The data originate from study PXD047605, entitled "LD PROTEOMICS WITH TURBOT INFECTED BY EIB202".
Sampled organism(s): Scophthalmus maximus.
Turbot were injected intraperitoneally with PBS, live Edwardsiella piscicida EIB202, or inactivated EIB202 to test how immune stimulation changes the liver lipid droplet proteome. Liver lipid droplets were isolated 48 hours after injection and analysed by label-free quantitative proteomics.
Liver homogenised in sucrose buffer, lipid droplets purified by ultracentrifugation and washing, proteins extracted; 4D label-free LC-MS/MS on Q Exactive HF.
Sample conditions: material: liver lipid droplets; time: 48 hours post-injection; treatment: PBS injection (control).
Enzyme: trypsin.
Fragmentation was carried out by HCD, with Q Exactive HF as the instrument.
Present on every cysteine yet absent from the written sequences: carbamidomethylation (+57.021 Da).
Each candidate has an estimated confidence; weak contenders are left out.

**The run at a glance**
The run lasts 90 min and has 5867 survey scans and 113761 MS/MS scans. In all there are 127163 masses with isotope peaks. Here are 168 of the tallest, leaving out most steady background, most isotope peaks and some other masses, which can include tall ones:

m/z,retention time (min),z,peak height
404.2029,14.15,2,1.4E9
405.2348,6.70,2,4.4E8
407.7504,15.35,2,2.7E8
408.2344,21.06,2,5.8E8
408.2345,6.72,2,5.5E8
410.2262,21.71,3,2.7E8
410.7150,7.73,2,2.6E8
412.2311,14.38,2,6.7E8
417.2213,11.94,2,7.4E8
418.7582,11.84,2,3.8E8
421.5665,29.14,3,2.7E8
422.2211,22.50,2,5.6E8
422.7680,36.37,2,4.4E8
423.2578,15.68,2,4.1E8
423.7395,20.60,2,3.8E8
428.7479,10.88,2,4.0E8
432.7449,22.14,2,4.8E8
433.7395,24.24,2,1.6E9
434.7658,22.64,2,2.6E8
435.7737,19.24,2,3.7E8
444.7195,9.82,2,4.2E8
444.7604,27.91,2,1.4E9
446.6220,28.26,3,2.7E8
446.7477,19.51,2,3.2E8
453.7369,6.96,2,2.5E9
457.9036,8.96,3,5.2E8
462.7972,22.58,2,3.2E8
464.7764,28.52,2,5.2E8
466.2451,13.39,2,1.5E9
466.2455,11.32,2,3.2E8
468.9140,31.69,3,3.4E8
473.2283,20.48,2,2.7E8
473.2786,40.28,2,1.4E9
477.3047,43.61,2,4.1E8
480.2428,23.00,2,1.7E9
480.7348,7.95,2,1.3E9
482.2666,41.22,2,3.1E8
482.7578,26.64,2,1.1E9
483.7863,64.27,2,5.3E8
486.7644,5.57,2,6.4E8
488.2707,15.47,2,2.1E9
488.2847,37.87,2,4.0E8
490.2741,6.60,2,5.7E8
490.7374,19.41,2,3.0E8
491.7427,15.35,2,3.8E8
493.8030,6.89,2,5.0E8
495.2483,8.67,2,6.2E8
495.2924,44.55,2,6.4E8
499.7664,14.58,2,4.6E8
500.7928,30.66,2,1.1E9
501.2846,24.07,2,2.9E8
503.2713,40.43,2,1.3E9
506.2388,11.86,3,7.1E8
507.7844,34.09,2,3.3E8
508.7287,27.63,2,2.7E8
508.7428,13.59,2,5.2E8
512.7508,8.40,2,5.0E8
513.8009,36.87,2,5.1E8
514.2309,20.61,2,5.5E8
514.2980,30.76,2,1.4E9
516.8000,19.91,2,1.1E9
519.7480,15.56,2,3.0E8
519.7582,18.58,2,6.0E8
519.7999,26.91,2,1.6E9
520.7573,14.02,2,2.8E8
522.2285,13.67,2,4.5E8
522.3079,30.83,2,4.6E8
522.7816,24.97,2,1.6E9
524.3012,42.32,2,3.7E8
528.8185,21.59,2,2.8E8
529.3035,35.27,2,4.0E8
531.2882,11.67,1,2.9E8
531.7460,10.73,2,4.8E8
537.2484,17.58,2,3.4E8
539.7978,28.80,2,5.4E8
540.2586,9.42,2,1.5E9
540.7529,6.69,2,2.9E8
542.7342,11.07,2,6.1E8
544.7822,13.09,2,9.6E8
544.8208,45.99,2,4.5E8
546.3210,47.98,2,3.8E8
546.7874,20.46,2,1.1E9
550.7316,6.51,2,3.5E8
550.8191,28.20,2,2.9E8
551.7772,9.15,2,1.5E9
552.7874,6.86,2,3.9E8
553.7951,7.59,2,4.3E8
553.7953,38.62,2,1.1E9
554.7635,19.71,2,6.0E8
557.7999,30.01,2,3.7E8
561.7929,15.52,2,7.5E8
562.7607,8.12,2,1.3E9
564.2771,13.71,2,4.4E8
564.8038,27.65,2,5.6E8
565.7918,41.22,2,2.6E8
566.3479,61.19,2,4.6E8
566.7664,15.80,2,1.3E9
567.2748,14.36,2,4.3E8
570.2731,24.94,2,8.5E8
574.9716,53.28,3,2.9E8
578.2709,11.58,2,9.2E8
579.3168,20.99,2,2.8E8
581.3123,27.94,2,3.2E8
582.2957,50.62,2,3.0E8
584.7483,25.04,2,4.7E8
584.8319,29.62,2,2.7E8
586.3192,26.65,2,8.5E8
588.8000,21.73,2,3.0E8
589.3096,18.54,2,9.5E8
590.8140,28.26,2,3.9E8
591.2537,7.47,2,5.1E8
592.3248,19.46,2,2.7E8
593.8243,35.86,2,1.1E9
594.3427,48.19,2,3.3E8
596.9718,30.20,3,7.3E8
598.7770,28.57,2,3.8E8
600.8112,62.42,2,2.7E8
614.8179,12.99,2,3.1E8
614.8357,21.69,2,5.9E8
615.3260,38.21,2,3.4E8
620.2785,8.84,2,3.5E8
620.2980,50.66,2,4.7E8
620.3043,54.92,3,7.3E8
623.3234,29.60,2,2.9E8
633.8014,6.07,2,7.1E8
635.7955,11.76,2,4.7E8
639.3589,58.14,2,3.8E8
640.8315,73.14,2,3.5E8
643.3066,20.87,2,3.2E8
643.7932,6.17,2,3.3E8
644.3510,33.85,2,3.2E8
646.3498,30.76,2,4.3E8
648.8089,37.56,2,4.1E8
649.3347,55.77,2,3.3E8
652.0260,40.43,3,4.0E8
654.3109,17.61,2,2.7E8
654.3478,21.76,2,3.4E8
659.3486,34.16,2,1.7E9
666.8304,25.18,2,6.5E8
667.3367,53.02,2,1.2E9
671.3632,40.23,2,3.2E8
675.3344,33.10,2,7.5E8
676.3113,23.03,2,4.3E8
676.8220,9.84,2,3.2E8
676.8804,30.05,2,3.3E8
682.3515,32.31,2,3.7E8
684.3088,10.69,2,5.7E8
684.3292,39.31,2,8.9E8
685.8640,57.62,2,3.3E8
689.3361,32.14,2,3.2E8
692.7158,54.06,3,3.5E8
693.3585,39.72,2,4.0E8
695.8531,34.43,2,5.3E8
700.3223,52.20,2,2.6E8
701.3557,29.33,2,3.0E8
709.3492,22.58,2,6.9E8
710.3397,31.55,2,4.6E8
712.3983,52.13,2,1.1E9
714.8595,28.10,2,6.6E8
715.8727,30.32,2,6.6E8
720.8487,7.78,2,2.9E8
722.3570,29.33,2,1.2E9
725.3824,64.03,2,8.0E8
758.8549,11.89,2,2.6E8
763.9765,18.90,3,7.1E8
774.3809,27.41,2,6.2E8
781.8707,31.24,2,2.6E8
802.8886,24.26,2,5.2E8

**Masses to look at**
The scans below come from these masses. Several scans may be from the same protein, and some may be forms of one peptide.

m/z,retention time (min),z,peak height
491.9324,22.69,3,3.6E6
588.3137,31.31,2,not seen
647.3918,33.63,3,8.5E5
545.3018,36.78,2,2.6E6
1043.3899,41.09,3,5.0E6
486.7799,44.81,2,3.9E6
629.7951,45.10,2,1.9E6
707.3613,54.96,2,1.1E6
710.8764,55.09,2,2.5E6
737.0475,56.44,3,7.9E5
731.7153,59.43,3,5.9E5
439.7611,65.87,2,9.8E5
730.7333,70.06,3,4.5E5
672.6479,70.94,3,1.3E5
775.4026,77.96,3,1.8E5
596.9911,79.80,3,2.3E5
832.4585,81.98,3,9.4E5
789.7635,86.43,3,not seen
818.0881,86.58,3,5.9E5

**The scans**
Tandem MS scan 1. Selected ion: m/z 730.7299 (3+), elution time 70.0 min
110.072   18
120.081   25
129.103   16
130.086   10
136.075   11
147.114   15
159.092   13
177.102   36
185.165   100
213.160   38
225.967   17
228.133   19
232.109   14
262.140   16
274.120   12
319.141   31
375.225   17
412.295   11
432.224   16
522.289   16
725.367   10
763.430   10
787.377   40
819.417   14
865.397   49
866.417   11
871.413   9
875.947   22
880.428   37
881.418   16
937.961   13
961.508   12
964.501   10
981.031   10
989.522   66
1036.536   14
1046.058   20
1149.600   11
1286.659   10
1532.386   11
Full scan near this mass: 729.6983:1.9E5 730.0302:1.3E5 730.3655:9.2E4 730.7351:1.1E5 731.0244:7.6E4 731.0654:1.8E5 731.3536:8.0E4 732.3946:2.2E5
Proposed peptides:
- VLGGLLSTYHLTGDQLFLDK, probability 99%
Peaks accounted for:
110.072	imm. H
120.081	imm. F
129.103	y1-H2O+
130.086	y1-NH3+
136.075	imm. Y
147.114	y1+
185.165	a2+
213.160	b2+
228.133	internal LGG
262.140	y2+
375.225	y3+
522.289	y4+
725.367	y12++
763.430	y6+
819.417	y14++
875.947	y15++
989.522	y18++
1036.536	y9+
1046.058	y19++
1149.600	y10+
1286.659	y11+

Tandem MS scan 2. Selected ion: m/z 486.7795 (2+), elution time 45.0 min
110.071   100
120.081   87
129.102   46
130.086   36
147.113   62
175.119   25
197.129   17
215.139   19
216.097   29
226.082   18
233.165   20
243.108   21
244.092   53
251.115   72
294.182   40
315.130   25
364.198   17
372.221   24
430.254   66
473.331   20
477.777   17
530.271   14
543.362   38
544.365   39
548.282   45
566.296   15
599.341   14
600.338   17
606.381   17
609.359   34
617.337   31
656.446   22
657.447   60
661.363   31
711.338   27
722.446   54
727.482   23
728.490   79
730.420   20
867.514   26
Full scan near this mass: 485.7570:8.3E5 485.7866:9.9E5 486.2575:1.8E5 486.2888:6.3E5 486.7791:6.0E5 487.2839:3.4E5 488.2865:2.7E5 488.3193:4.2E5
Proposed peptides:
- [Acetyl]-AHLTTLFK, probability 99%
Peaks accounted for:
110.071	imm. H
120.081	imm. F
129.102	y1-H2O+
130.086	y1-NH3+
147.113	y1+
197.129	internal LT-H2O
215.139	internal LT
251.115	b2+
294.182	y2+
364.198	b3+
430.254	y7++
477.777	p-H2O++
548.282	b5-H2O+
566.296	b5+
609.359	y5+
661.363	b6-H2O+
722.446	y6+
Likely interfering peptide: NEALAALLR [z=2] - y1+ 175.119, b2+ 244.092, b3+ 315.130, y5+ 543.362, y6+ 656.446, y7+ 727.482

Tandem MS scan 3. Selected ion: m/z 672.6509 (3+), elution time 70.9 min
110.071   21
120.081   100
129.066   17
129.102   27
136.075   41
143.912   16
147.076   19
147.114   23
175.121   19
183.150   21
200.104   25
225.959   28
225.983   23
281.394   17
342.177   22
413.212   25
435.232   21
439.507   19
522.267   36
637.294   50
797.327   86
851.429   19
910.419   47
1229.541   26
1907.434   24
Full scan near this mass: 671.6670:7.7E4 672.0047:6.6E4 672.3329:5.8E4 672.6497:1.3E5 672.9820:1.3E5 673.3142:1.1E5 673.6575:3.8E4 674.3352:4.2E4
Proposed peptides:
- GAAAAAAGVFGDFLCDSPYR, probability 99%
Peaks accounted for:
120.081	imm. F
129.066	b2+
136.075	imm. Y
175.121	y1+
200.104	b3+
342.177	b5+
413.212	b6+
435.232	y3+
522.267	y4+
637.294	y5+
797.327	y6+
910.419	y7+
1229.541	y10+

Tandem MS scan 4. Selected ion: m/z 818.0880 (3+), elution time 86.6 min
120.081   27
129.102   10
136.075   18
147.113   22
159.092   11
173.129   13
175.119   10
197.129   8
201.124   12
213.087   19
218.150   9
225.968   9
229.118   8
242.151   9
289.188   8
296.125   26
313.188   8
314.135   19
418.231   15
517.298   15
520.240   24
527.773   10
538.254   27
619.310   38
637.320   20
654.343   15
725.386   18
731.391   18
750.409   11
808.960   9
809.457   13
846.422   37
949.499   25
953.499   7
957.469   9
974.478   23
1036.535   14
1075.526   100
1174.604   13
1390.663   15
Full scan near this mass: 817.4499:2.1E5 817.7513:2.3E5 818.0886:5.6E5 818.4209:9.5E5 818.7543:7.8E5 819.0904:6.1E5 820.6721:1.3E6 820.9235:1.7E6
Proposed peptides: no confident match

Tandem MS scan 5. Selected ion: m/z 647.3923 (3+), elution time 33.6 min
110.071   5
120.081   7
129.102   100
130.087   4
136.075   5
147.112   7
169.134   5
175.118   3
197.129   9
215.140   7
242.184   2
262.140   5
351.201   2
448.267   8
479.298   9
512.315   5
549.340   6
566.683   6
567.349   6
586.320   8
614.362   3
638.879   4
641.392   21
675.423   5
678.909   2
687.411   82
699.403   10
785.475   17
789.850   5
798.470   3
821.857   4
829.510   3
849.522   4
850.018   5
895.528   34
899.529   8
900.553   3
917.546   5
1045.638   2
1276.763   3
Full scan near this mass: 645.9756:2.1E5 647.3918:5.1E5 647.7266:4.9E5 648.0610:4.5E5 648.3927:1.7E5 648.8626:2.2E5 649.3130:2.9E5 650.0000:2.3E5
Proposed peptides:
- ELKPVPPGVKPVLGPAVDK, probability 99%
Peaks accounted for:
129.102	y1-H2O+
130.087	y1-NH3+
147.112	y1+
169.134	internal PV-CO
197.129	internal PV
215.140	a2+
262.140	y2+
351.201	internal VPPG
448.267	y9++
479.298	internal PPGVK
512.315	y10++
549.340	b5-H2O+
566.683	y17+++
567.349	b5+
586.320	y6+
638.879	y13++
641.392	p-H2O+++
687.411	y14++
699.403	y7+
785.475	y16++
798.470	y8+
849.522	y17++
850.018	y17++ M+1
895.528	y9+
899.529	b9-H2O+
917.546	b9+
1045.638	b10+
1276.763	y13+

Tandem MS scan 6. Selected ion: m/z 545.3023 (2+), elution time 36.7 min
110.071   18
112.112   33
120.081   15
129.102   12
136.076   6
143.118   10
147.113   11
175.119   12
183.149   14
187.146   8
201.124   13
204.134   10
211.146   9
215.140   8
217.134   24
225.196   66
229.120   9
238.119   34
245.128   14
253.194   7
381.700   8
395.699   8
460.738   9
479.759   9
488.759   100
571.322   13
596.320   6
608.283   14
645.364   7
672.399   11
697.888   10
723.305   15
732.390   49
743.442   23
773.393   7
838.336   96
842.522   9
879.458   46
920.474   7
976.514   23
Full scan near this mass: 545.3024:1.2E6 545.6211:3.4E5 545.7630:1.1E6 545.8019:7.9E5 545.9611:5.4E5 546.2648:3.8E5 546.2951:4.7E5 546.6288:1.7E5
Proposed peptides:
- IPFSDVNIGK, probability 99%
Peaks accounted for:
120.081	imm. F
129.102	y1-H2O+
147.113	y1+
183.149	a2+
204.134	y2+
211.146	b2+
479.759	y9-H2O++
488.759	y9++
645.364	y6+
732.390	y7+
773.393	b7+
879.458	y8+
976.514	y9+

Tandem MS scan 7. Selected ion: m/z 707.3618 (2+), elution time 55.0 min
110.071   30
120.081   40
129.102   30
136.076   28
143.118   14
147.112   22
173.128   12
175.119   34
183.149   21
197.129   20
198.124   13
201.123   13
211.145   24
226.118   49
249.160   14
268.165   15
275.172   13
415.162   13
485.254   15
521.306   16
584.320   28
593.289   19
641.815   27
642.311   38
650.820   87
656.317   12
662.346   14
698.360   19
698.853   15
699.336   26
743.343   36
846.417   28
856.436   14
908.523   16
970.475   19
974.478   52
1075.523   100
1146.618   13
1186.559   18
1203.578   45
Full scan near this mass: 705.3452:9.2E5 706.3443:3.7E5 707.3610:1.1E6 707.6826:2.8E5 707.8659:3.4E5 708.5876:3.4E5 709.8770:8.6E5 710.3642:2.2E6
Proposed peptides:
- LPQTGAFDVYFR, probability 99%
Peaks accounted for:
120.081	imm. F
136.076	imm. Y
175.119	y1+
183.149	a2+
198.124	internal PQ-CO
211.145	b2+
226.118	internal PQ
485.254	y3+
584.320	y4+
593.289	y10-H2O++
641.815	y11-H2O++
642.311	y11-NH3++
650.820	y11++
698.360	p-H2O++
698.853	p-NH3++
846.417	y6+
974.478	y8+
1075.523	y9+
1186.559	y10-NH3+
1203.578	y10+

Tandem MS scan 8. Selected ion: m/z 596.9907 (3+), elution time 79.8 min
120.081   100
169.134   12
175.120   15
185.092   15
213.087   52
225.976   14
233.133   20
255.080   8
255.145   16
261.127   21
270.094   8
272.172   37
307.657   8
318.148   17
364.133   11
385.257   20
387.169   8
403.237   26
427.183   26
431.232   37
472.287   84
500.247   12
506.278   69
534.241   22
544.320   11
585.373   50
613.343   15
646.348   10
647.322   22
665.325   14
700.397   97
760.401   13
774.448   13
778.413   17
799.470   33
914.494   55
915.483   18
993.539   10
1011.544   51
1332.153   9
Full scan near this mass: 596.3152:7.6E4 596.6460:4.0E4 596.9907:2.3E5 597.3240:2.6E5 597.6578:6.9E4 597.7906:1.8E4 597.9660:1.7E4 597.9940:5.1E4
Proposed peptides:
- M[Oxidation]LGIISFPDVDLSIPR, probability 99%
Peaks accounted for:
120.081	imm. F
175.120	y1+
185.092	internal PD-CO
213.087	internal PD
233.133	a2+
255.145	y2-NH3+
261.127	b2+
272.172	y2+
318.148	b3+
385.257	y3+
403.237	a4+
427.183	internal PDVD
431.232	b4+
472.287	y4+
506.278	y9++
544.320	b5+
585.373	y5+
613.343	b6-H2O+
700.397	y6+
760.401	b7-H2O+
778.413	b7+
799.470	y7+
914.494	y8+
993.539	y9-H2O+
1011.544	y9+

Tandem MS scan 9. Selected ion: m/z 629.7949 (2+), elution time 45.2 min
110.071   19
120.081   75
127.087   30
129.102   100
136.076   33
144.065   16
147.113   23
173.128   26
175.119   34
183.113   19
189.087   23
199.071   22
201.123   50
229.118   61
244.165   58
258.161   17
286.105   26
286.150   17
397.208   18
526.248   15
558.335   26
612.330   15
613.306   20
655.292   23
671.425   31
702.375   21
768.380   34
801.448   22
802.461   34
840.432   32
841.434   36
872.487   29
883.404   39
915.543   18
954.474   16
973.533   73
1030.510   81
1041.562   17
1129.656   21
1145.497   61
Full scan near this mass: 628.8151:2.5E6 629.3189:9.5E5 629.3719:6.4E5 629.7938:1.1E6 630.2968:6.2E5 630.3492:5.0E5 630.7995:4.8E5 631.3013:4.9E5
Proposed peptides:
- IDFDLEEYSK, probability 99%
Peaks accounted for:
120.081	imm. F
129.102	y1-H2O+
136.076	imm. Y
147.113	y1+
201.123	a2+
229.118	b2+
397.208	y3+
526.248	y4+
655.292	y5+
768.380	y6+
883.404	y7+
1145.497	y9+

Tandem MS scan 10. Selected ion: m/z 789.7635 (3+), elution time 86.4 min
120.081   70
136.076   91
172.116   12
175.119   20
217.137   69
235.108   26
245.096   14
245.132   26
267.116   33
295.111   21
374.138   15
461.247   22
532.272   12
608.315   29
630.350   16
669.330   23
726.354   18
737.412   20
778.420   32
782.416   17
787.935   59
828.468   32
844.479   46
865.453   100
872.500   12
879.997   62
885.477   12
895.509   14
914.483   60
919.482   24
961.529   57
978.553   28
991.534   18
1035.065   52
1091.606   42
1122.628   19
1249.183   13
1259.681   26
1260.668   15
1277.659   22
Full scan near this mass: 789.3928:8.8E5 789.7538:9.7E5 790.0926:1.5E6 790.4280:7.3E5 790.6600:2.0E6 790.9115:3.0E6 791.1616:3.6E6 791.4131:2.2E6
Proposed peptides:
- M[Oxidation]FPLPLLYVGNQISGLFGTQR, probability 90%
Peaks accounted for:
120.081	imm. F
136.076	imm. Y
175.119	y1+
267.116	a2+
295.111	b2+
461.247	y4+
608.315	y5+
778.420	y7+
828.468	b7+
865.453	y8+
991.534	b8+
1277.659	y12+
Likely interfering peptide: MLSSPM[Oxidation]ESVLFYAITTLHNLLLHQEGAK [z=4] - b2+ 245.132, y5+ 532.272, y6+ 669.330, y7+ 782.416, y10+ 1122.628, y11+ 1259.681

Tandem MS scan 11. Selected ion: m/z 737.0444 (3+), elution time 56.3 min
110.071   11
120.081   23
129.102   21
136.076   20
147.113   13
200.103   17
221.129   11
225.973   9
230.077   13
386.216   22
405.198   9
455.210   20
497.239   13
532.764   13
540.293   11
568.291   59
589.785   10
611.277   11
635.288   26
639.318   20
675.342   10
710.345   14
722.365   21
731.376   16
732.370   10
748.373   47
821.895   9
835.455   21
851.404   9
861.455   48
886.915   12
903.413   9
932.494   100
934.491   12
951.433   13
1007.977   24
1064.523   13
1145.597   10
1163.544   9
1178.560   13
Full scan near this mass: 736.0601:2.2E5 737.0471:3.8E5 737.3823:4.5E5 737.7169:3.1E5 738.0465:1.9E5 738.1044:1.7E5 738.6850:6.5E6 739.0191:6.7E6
Proposed peptides:
- GHIM[Oxidation]IPGINDNVALLTEEEK, probability 99%
Peaks accounted for:
110.071	imm. H
129.102	y1-H2O+
147.113	y1+
230.077	internal ND
405.198	y3+
455.210	b4+
497.239	internal PGIND
532.764	b10++
540.293	a5+
568.291	b5+
589.785	b11++
611.277	internal PGINDN
635.288	y5+
639.318	b12++
722.365	b7+
731.376	b14++
748.373	y6+
835.455	b8+
861.455	y7+
932.494	y8+
1064.523	b10+
1145.597	y10+
1178.560	b11+

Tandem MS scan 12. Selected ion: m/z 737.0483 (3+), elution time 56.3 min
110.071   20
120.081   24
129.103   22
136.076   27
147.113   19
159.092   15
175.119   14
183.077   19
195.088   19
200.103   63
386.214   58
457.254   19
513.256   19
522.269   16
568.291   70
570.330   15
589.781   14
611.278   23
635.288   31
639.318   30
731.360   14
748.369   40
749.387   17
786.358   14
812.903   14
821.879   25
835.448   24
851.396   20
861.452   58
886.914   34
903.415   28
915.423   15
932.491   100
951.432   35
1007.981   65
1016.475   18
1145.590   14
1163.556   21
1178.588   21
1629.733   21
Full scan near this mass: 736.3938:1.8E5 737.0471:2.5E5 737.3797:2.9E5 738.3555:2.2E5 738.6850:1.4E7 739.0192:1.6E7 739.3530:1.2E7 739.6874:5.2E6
Same precursor as scan 11 and at about the same time. Recurring here: that scan's b11++, b12++, y1+, y5+, y6+, y7+, y8+ and y10+.
Proposed peptides:
- GHIM[Oxidation]IPGINDNVALLTEEEK, probability 90%
Peaks accounted for:
110.071	imm. H
129.103	y1-H2O+
147.113	y1+
195.088	b2+
568.291	b5+
589.781	b11++
611.278	internal PGINDN
635.288	y5+
639.318	b12++
731.360	p-NH3+++
748.369	y6+
812.903	y15-NH3++
835.448	b8+
861.452	y7+
932.491	y8+
1145.590	y10+

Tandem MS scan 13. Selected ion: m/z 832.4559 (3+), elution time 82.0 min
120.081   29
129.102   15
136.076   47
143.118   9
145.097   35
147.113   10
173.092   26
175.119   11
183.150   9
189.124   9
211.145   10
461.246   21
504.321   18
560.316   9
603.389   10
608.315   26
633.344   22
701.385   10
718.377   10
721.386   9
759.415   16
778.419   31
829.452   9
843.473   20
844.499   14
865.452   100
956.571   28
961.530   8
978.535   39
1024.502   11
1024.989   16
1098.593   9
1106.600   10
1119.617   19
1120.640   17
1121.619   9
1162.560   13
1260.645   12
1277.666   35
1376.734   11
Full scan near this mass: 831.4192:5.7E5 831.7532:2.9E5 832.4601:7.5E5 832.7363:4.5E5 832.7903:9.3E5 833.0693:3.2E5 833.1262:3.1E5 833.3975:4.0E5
Compared with scan 10, the neutral mass is about 128.08 Da heavier. Shared peaks include that scan's y1+, y4+, y5+, y7+, y8+ and y12+. Moved by the same mass: scan 10's b8+ to 1119.617 (b9+ here).
Proposed peptides:
- KM[Oxidation]FPLPLLYVGNQISGLFGTQR, probability 99%
Peaks accounted for:
120.081	imm. F
136.076	imm. Y
175.119	y1+
183.150	internal PL-CO
211.145	internal PL
461.246	y4+
560.316	b9++
608.315	y5+
633.344	b5+
721.386	y6+
759.415	b13++
778.419	y7+
843.473	b7+
865.452	y8+
956.571	b8+
978.535	y9+
1106.600	y10+
1119.617	b9+
1260.645	y12-NH3+
1277.666	y12+
1376.734	y13+

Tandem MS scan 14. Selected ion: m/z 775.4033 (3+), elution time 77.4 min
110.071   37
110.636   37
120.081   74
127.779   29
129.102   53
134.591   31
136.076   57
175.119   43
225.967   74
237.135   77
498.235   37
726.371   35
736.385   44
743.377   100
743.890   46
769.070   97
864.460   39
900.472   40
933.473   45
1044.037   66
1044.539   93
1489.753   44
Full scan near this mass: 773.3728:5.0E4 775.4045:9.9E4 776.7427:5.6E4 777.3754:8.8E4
Proposed peptides: unknown

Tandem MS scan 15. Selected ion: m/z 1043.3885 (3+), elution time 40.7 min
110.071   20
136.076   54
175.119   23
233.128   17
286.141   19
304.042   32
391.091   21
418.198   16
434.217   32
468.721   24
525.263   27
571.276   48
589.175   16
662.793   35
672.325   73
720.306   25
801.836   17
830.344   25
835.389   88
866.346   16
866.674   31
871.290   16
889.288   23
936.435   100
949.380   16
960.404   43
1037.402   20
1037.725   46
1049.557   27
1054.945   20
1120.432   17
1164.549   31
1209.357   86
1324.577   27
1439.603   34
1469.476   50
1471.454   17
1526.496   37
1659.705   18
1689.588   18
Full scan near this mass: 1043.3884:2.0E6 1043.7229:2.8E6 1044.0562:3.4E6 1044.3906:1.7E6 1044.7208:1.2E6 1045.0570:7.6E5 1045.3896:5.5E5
Proposed peptides: none found

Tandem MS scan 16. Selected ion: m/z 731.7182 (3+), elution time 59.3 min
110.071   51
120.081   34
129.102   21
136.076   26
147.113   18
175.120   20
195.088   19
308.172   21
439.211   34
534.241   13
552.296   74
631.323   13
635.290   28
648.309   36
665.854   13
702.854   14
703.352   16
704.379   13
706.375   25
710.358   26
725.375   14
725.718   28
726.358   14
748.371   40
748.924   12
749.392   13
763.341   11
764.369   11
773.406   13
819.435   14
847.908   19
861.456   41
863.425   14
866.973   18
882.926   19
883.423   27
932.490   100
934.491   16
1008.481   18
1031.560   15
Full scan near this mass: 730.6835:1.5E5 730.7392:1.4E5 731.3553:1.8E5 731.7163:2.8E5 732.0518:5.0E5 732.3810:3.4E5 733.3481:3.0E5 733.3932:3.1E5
Relative to scan 11, the neutral mass is about 15.98 Da lighter. The peaks in common include that scan's y1+, y5+, y6+, y7+ and y8+. Shifted by that mass, divided by the ion's charge: scan 11's b7+ to 706.375, b12++ to 631.323.
Proposed peptides:
- GHIMIPGINDNVALLTEEEK, probability 90%
Peaks accounted for:
110.071	imm. H
129.102	y1-H2O+
147.113	y1+
195.088	b2+
308.172	b3+
439.211	b4+
534.241	y4+
552.296	b5+
631.323	b12++
635.290	y5+
706.375	b7+
725.718	p-H2O+++
748.371	y6+
861.456	y7+
932.490	y8+
1031.560	y9+

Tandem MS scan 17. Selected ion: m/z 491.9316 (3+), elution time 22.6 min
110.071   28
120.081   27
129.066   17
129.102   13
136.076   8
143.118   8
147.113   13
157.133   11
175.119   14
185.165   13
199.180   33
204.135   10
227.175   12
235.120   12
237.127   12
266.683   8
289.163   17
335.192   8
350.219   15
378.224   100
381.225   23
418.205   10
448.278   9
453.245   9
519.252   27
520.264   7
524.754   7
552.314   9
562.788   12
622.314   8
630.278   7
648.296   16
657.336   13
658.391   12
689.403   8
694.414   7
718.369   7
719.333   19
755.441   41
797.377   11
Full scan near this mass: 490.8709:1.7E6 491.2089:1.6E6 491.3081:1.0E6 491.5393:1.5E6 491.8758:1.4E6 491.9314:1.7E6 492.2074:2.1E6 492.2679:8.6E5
Proposed peptides:
- LVHPLEQFEPHK, probability 90%
Peaks accounted for:
110.071	imm. H
120.081	imm. F
129.102	y1-H2O+
147.113	y1+
185.165	a2+
350.219	b3+
381.225	y3+
562.788	y9++
622.314	y10-H2O++
657.336	y5+
689.403	b6+

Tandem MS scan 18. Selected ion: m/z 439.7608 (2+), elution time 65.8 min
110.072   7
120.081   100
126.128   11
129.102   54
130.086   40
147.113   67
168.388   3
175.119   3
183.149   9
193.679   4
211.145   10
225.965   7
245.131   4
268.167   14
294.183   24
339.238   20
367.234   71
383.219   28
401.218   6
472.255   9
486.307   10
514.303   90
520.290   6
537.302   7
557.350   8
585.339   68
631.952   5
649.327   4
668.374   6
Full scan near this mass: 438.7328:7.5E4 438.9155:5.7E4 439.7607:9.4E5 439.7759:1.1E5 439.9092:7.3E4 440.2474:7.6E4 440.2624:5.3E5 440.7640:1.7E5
Proposed peptides: no confident match

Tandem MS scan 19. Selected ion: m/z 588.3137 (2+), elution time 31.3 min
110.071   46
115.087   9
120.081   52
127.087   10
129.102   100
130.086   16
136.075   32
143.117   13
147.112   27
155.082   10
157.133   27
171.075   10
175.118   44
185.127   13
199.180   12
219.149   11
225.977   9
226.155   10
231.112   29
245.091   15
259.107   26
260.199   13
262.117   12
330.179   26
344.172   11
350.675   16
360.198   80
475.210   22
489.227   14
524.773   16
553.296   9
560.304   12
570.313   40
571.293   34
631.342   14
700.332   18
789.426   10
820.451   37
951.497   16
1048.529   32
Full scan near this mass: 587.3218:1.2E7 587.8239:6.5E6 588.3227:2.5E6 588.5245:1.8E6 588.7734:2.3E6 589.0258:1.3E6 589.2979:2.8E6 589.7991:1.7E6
Proposed peptides: unassigned

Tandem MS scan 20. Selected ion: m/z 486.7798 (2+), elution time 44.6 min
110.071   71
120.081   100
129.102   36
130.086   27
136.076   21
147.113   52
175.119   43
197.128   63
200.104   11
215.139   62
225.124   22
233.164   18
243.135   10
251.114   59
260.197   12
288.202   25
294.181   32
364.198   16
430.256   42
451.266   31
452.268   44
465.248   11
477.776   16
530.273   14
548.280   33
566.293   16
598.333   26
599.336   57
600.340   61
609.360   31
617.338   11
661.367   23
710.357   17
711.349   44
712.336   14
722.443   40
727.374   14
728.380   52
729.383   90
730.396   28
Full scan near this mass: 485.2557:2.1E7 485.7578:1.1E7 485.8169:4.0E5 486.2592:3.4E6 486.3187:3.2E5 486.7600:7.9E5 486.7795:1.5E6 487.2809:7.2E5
Same precursor as scan 2 and at about the same time. Recurring here: scan 2's b2+, b3+, b5+, y1+, y2+, y5+, y6+ and y7++.
Proposed peptides:
- [Acetyl]-AHLTTLFK, probability 99%
Peaks accounted for:
110.071	imm. H
120.081	imm. F
129.102	y1-H2O+
130.086	y1-NH3+
147.113	y1+
197.128	internal LT-H2O
215.139	internal LT
251.114	b2+
294.181	y2+
364.198	b3+
430.256	y7++
465.248	b4+
477.776	p-H2O++
548.280	b5-H2O+
566.293	b5+
609.360	y5+
661.367	b6-H2O+
722.443	y6+

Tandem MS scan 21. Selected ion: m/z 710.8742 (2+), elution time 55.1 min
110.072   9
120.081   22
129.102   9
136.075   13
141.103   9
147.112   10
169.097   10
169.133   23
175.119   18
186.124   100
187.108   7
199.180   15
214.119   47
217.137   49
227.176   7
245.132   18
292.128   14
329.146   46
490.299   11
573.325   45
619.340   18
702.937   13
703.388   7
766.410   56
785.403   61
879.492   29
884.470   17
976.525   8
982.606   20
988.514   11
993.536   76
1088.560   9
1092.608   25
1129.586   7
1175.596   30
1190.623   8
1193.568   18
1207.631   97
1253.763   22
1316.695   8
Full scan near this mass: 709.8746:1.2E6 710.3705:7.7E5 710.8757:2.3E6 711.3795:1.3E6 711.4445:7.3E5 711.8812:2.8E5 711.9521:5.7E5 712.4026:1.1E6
Proposed peptides:
- NVDVNLFETTIR, probability 99%
Peaks accounted for:
120.081	imm. F
175.119	y1+
186.124	a2+
214.119	b2+
329.146	b3+
490.299	y4+
619.340	y5+
766.410	y6+
879.492	y7+
993.536	y8+
1092.608	y9+
1207.631	y10+
Likely interfering peptide: MLSGFVPDPESLK [z=2] - y1+ 147.112, b2+ 245.132, y5+ 573.325, y7+ 785.403, y8+ 884.470, y10+ 1088.560, y11+ 1175.596

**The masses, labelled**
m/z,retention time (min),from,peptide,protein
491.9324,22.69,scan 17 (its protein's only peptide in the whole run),LVHPLEQFEPHK,Putative mitotic interactor and substrate of PLK1 (A0A2U9BNT9) (rests on one peptide)
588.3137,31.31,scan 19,unassigned,-
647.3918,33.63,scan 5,ELKPVPPGVKPVLGPAVDK,man1b1a
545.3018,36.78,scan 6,IPFSDVNIGK,man1b1a
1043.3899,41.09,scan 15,unassigned,-
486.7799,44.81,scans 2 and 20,[Acetyl]-AHLTTLFK,cndp2
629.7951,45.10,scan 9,IDFDLEEYSK,cndp2
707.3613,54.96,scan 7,LPQTGAFDVYFR,Acid sphingomyelinase-like phosphodiesterase (A0A6A4RXV0)
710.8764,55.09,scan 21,NVDVNLFETTIR,man1b1a
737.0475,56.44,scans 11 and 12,GHIM[Oxidation]IPGINDNVALLTEEEK,cndp2
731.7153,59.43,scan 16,GHIMIPGINDNVALLTEEEK,cndp2
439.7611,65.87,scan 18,unassigned,-
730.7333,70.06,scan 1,VLGGLLSTYHLTGDQLFLDK,man1b1a
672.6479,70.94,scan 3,GAAAAAAGVFGDFLCDSPYR,Acid sphingomyelinase-like phosphodiesterase (A0A6A4RXV0)
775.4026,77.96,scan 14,unassigned,-
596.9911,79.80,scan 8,M[Oxidation]LGIISFPDVDLSIPR,Putative UDP-N-acetylglucosamine/UDP-glucose/GDP-mannose transporter-like (A0A2U9BK39)
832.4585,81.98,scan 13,KM[Oxidation]FPLPLLYVGNQISGLFGTQR,Putative UDP-N-acetylglucosamine/UDP-glucose/GDP-mannose transporter-like (A0A2U9BK39)
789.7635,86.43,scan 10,M[Oxidation]FPLPLLYVGNQISGLFGTQR,Putative UDP-N-acetylglucosamine/UDP-glucose/GDP-mannose transporter-like (A0A2U9BK39)
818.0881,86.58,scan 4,unassigned,-

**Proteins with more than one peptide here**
- Scans 1, 5, 6 and 21: 4 peptides of alpha-1,2-Mannosidase (man1b1a, A0A8D3AUM5). These scans cover residues 85-103, 316-347 and 365-374 of its 783 residues.
- Scans 2, 9, 11, 12, 16 and 20: 3 peptides of Cytosolic non-specific dipeptidase (cndp2, A0A8D2ZUY3). These scans cover residues 11-18, 262-281 and 287-296 of its 490 residues.
- Scans 3 and 7: 2 peptides of Acid sphingomyelinase-like phosphodiesterase (F2P81_024521, A0A6A4RXV0). These scans cover residues 62-81 and 390-401 of its 442 residues.
- Scans 8, 10 and 13: 3 peptides of Putative UDP-N-acetylglucosamine/UDP-glucose/GDP-mannose transporter-like (SMAX5B_006603, A0A2U9BK39). These scans cover residues 355-392 of its 604 residues.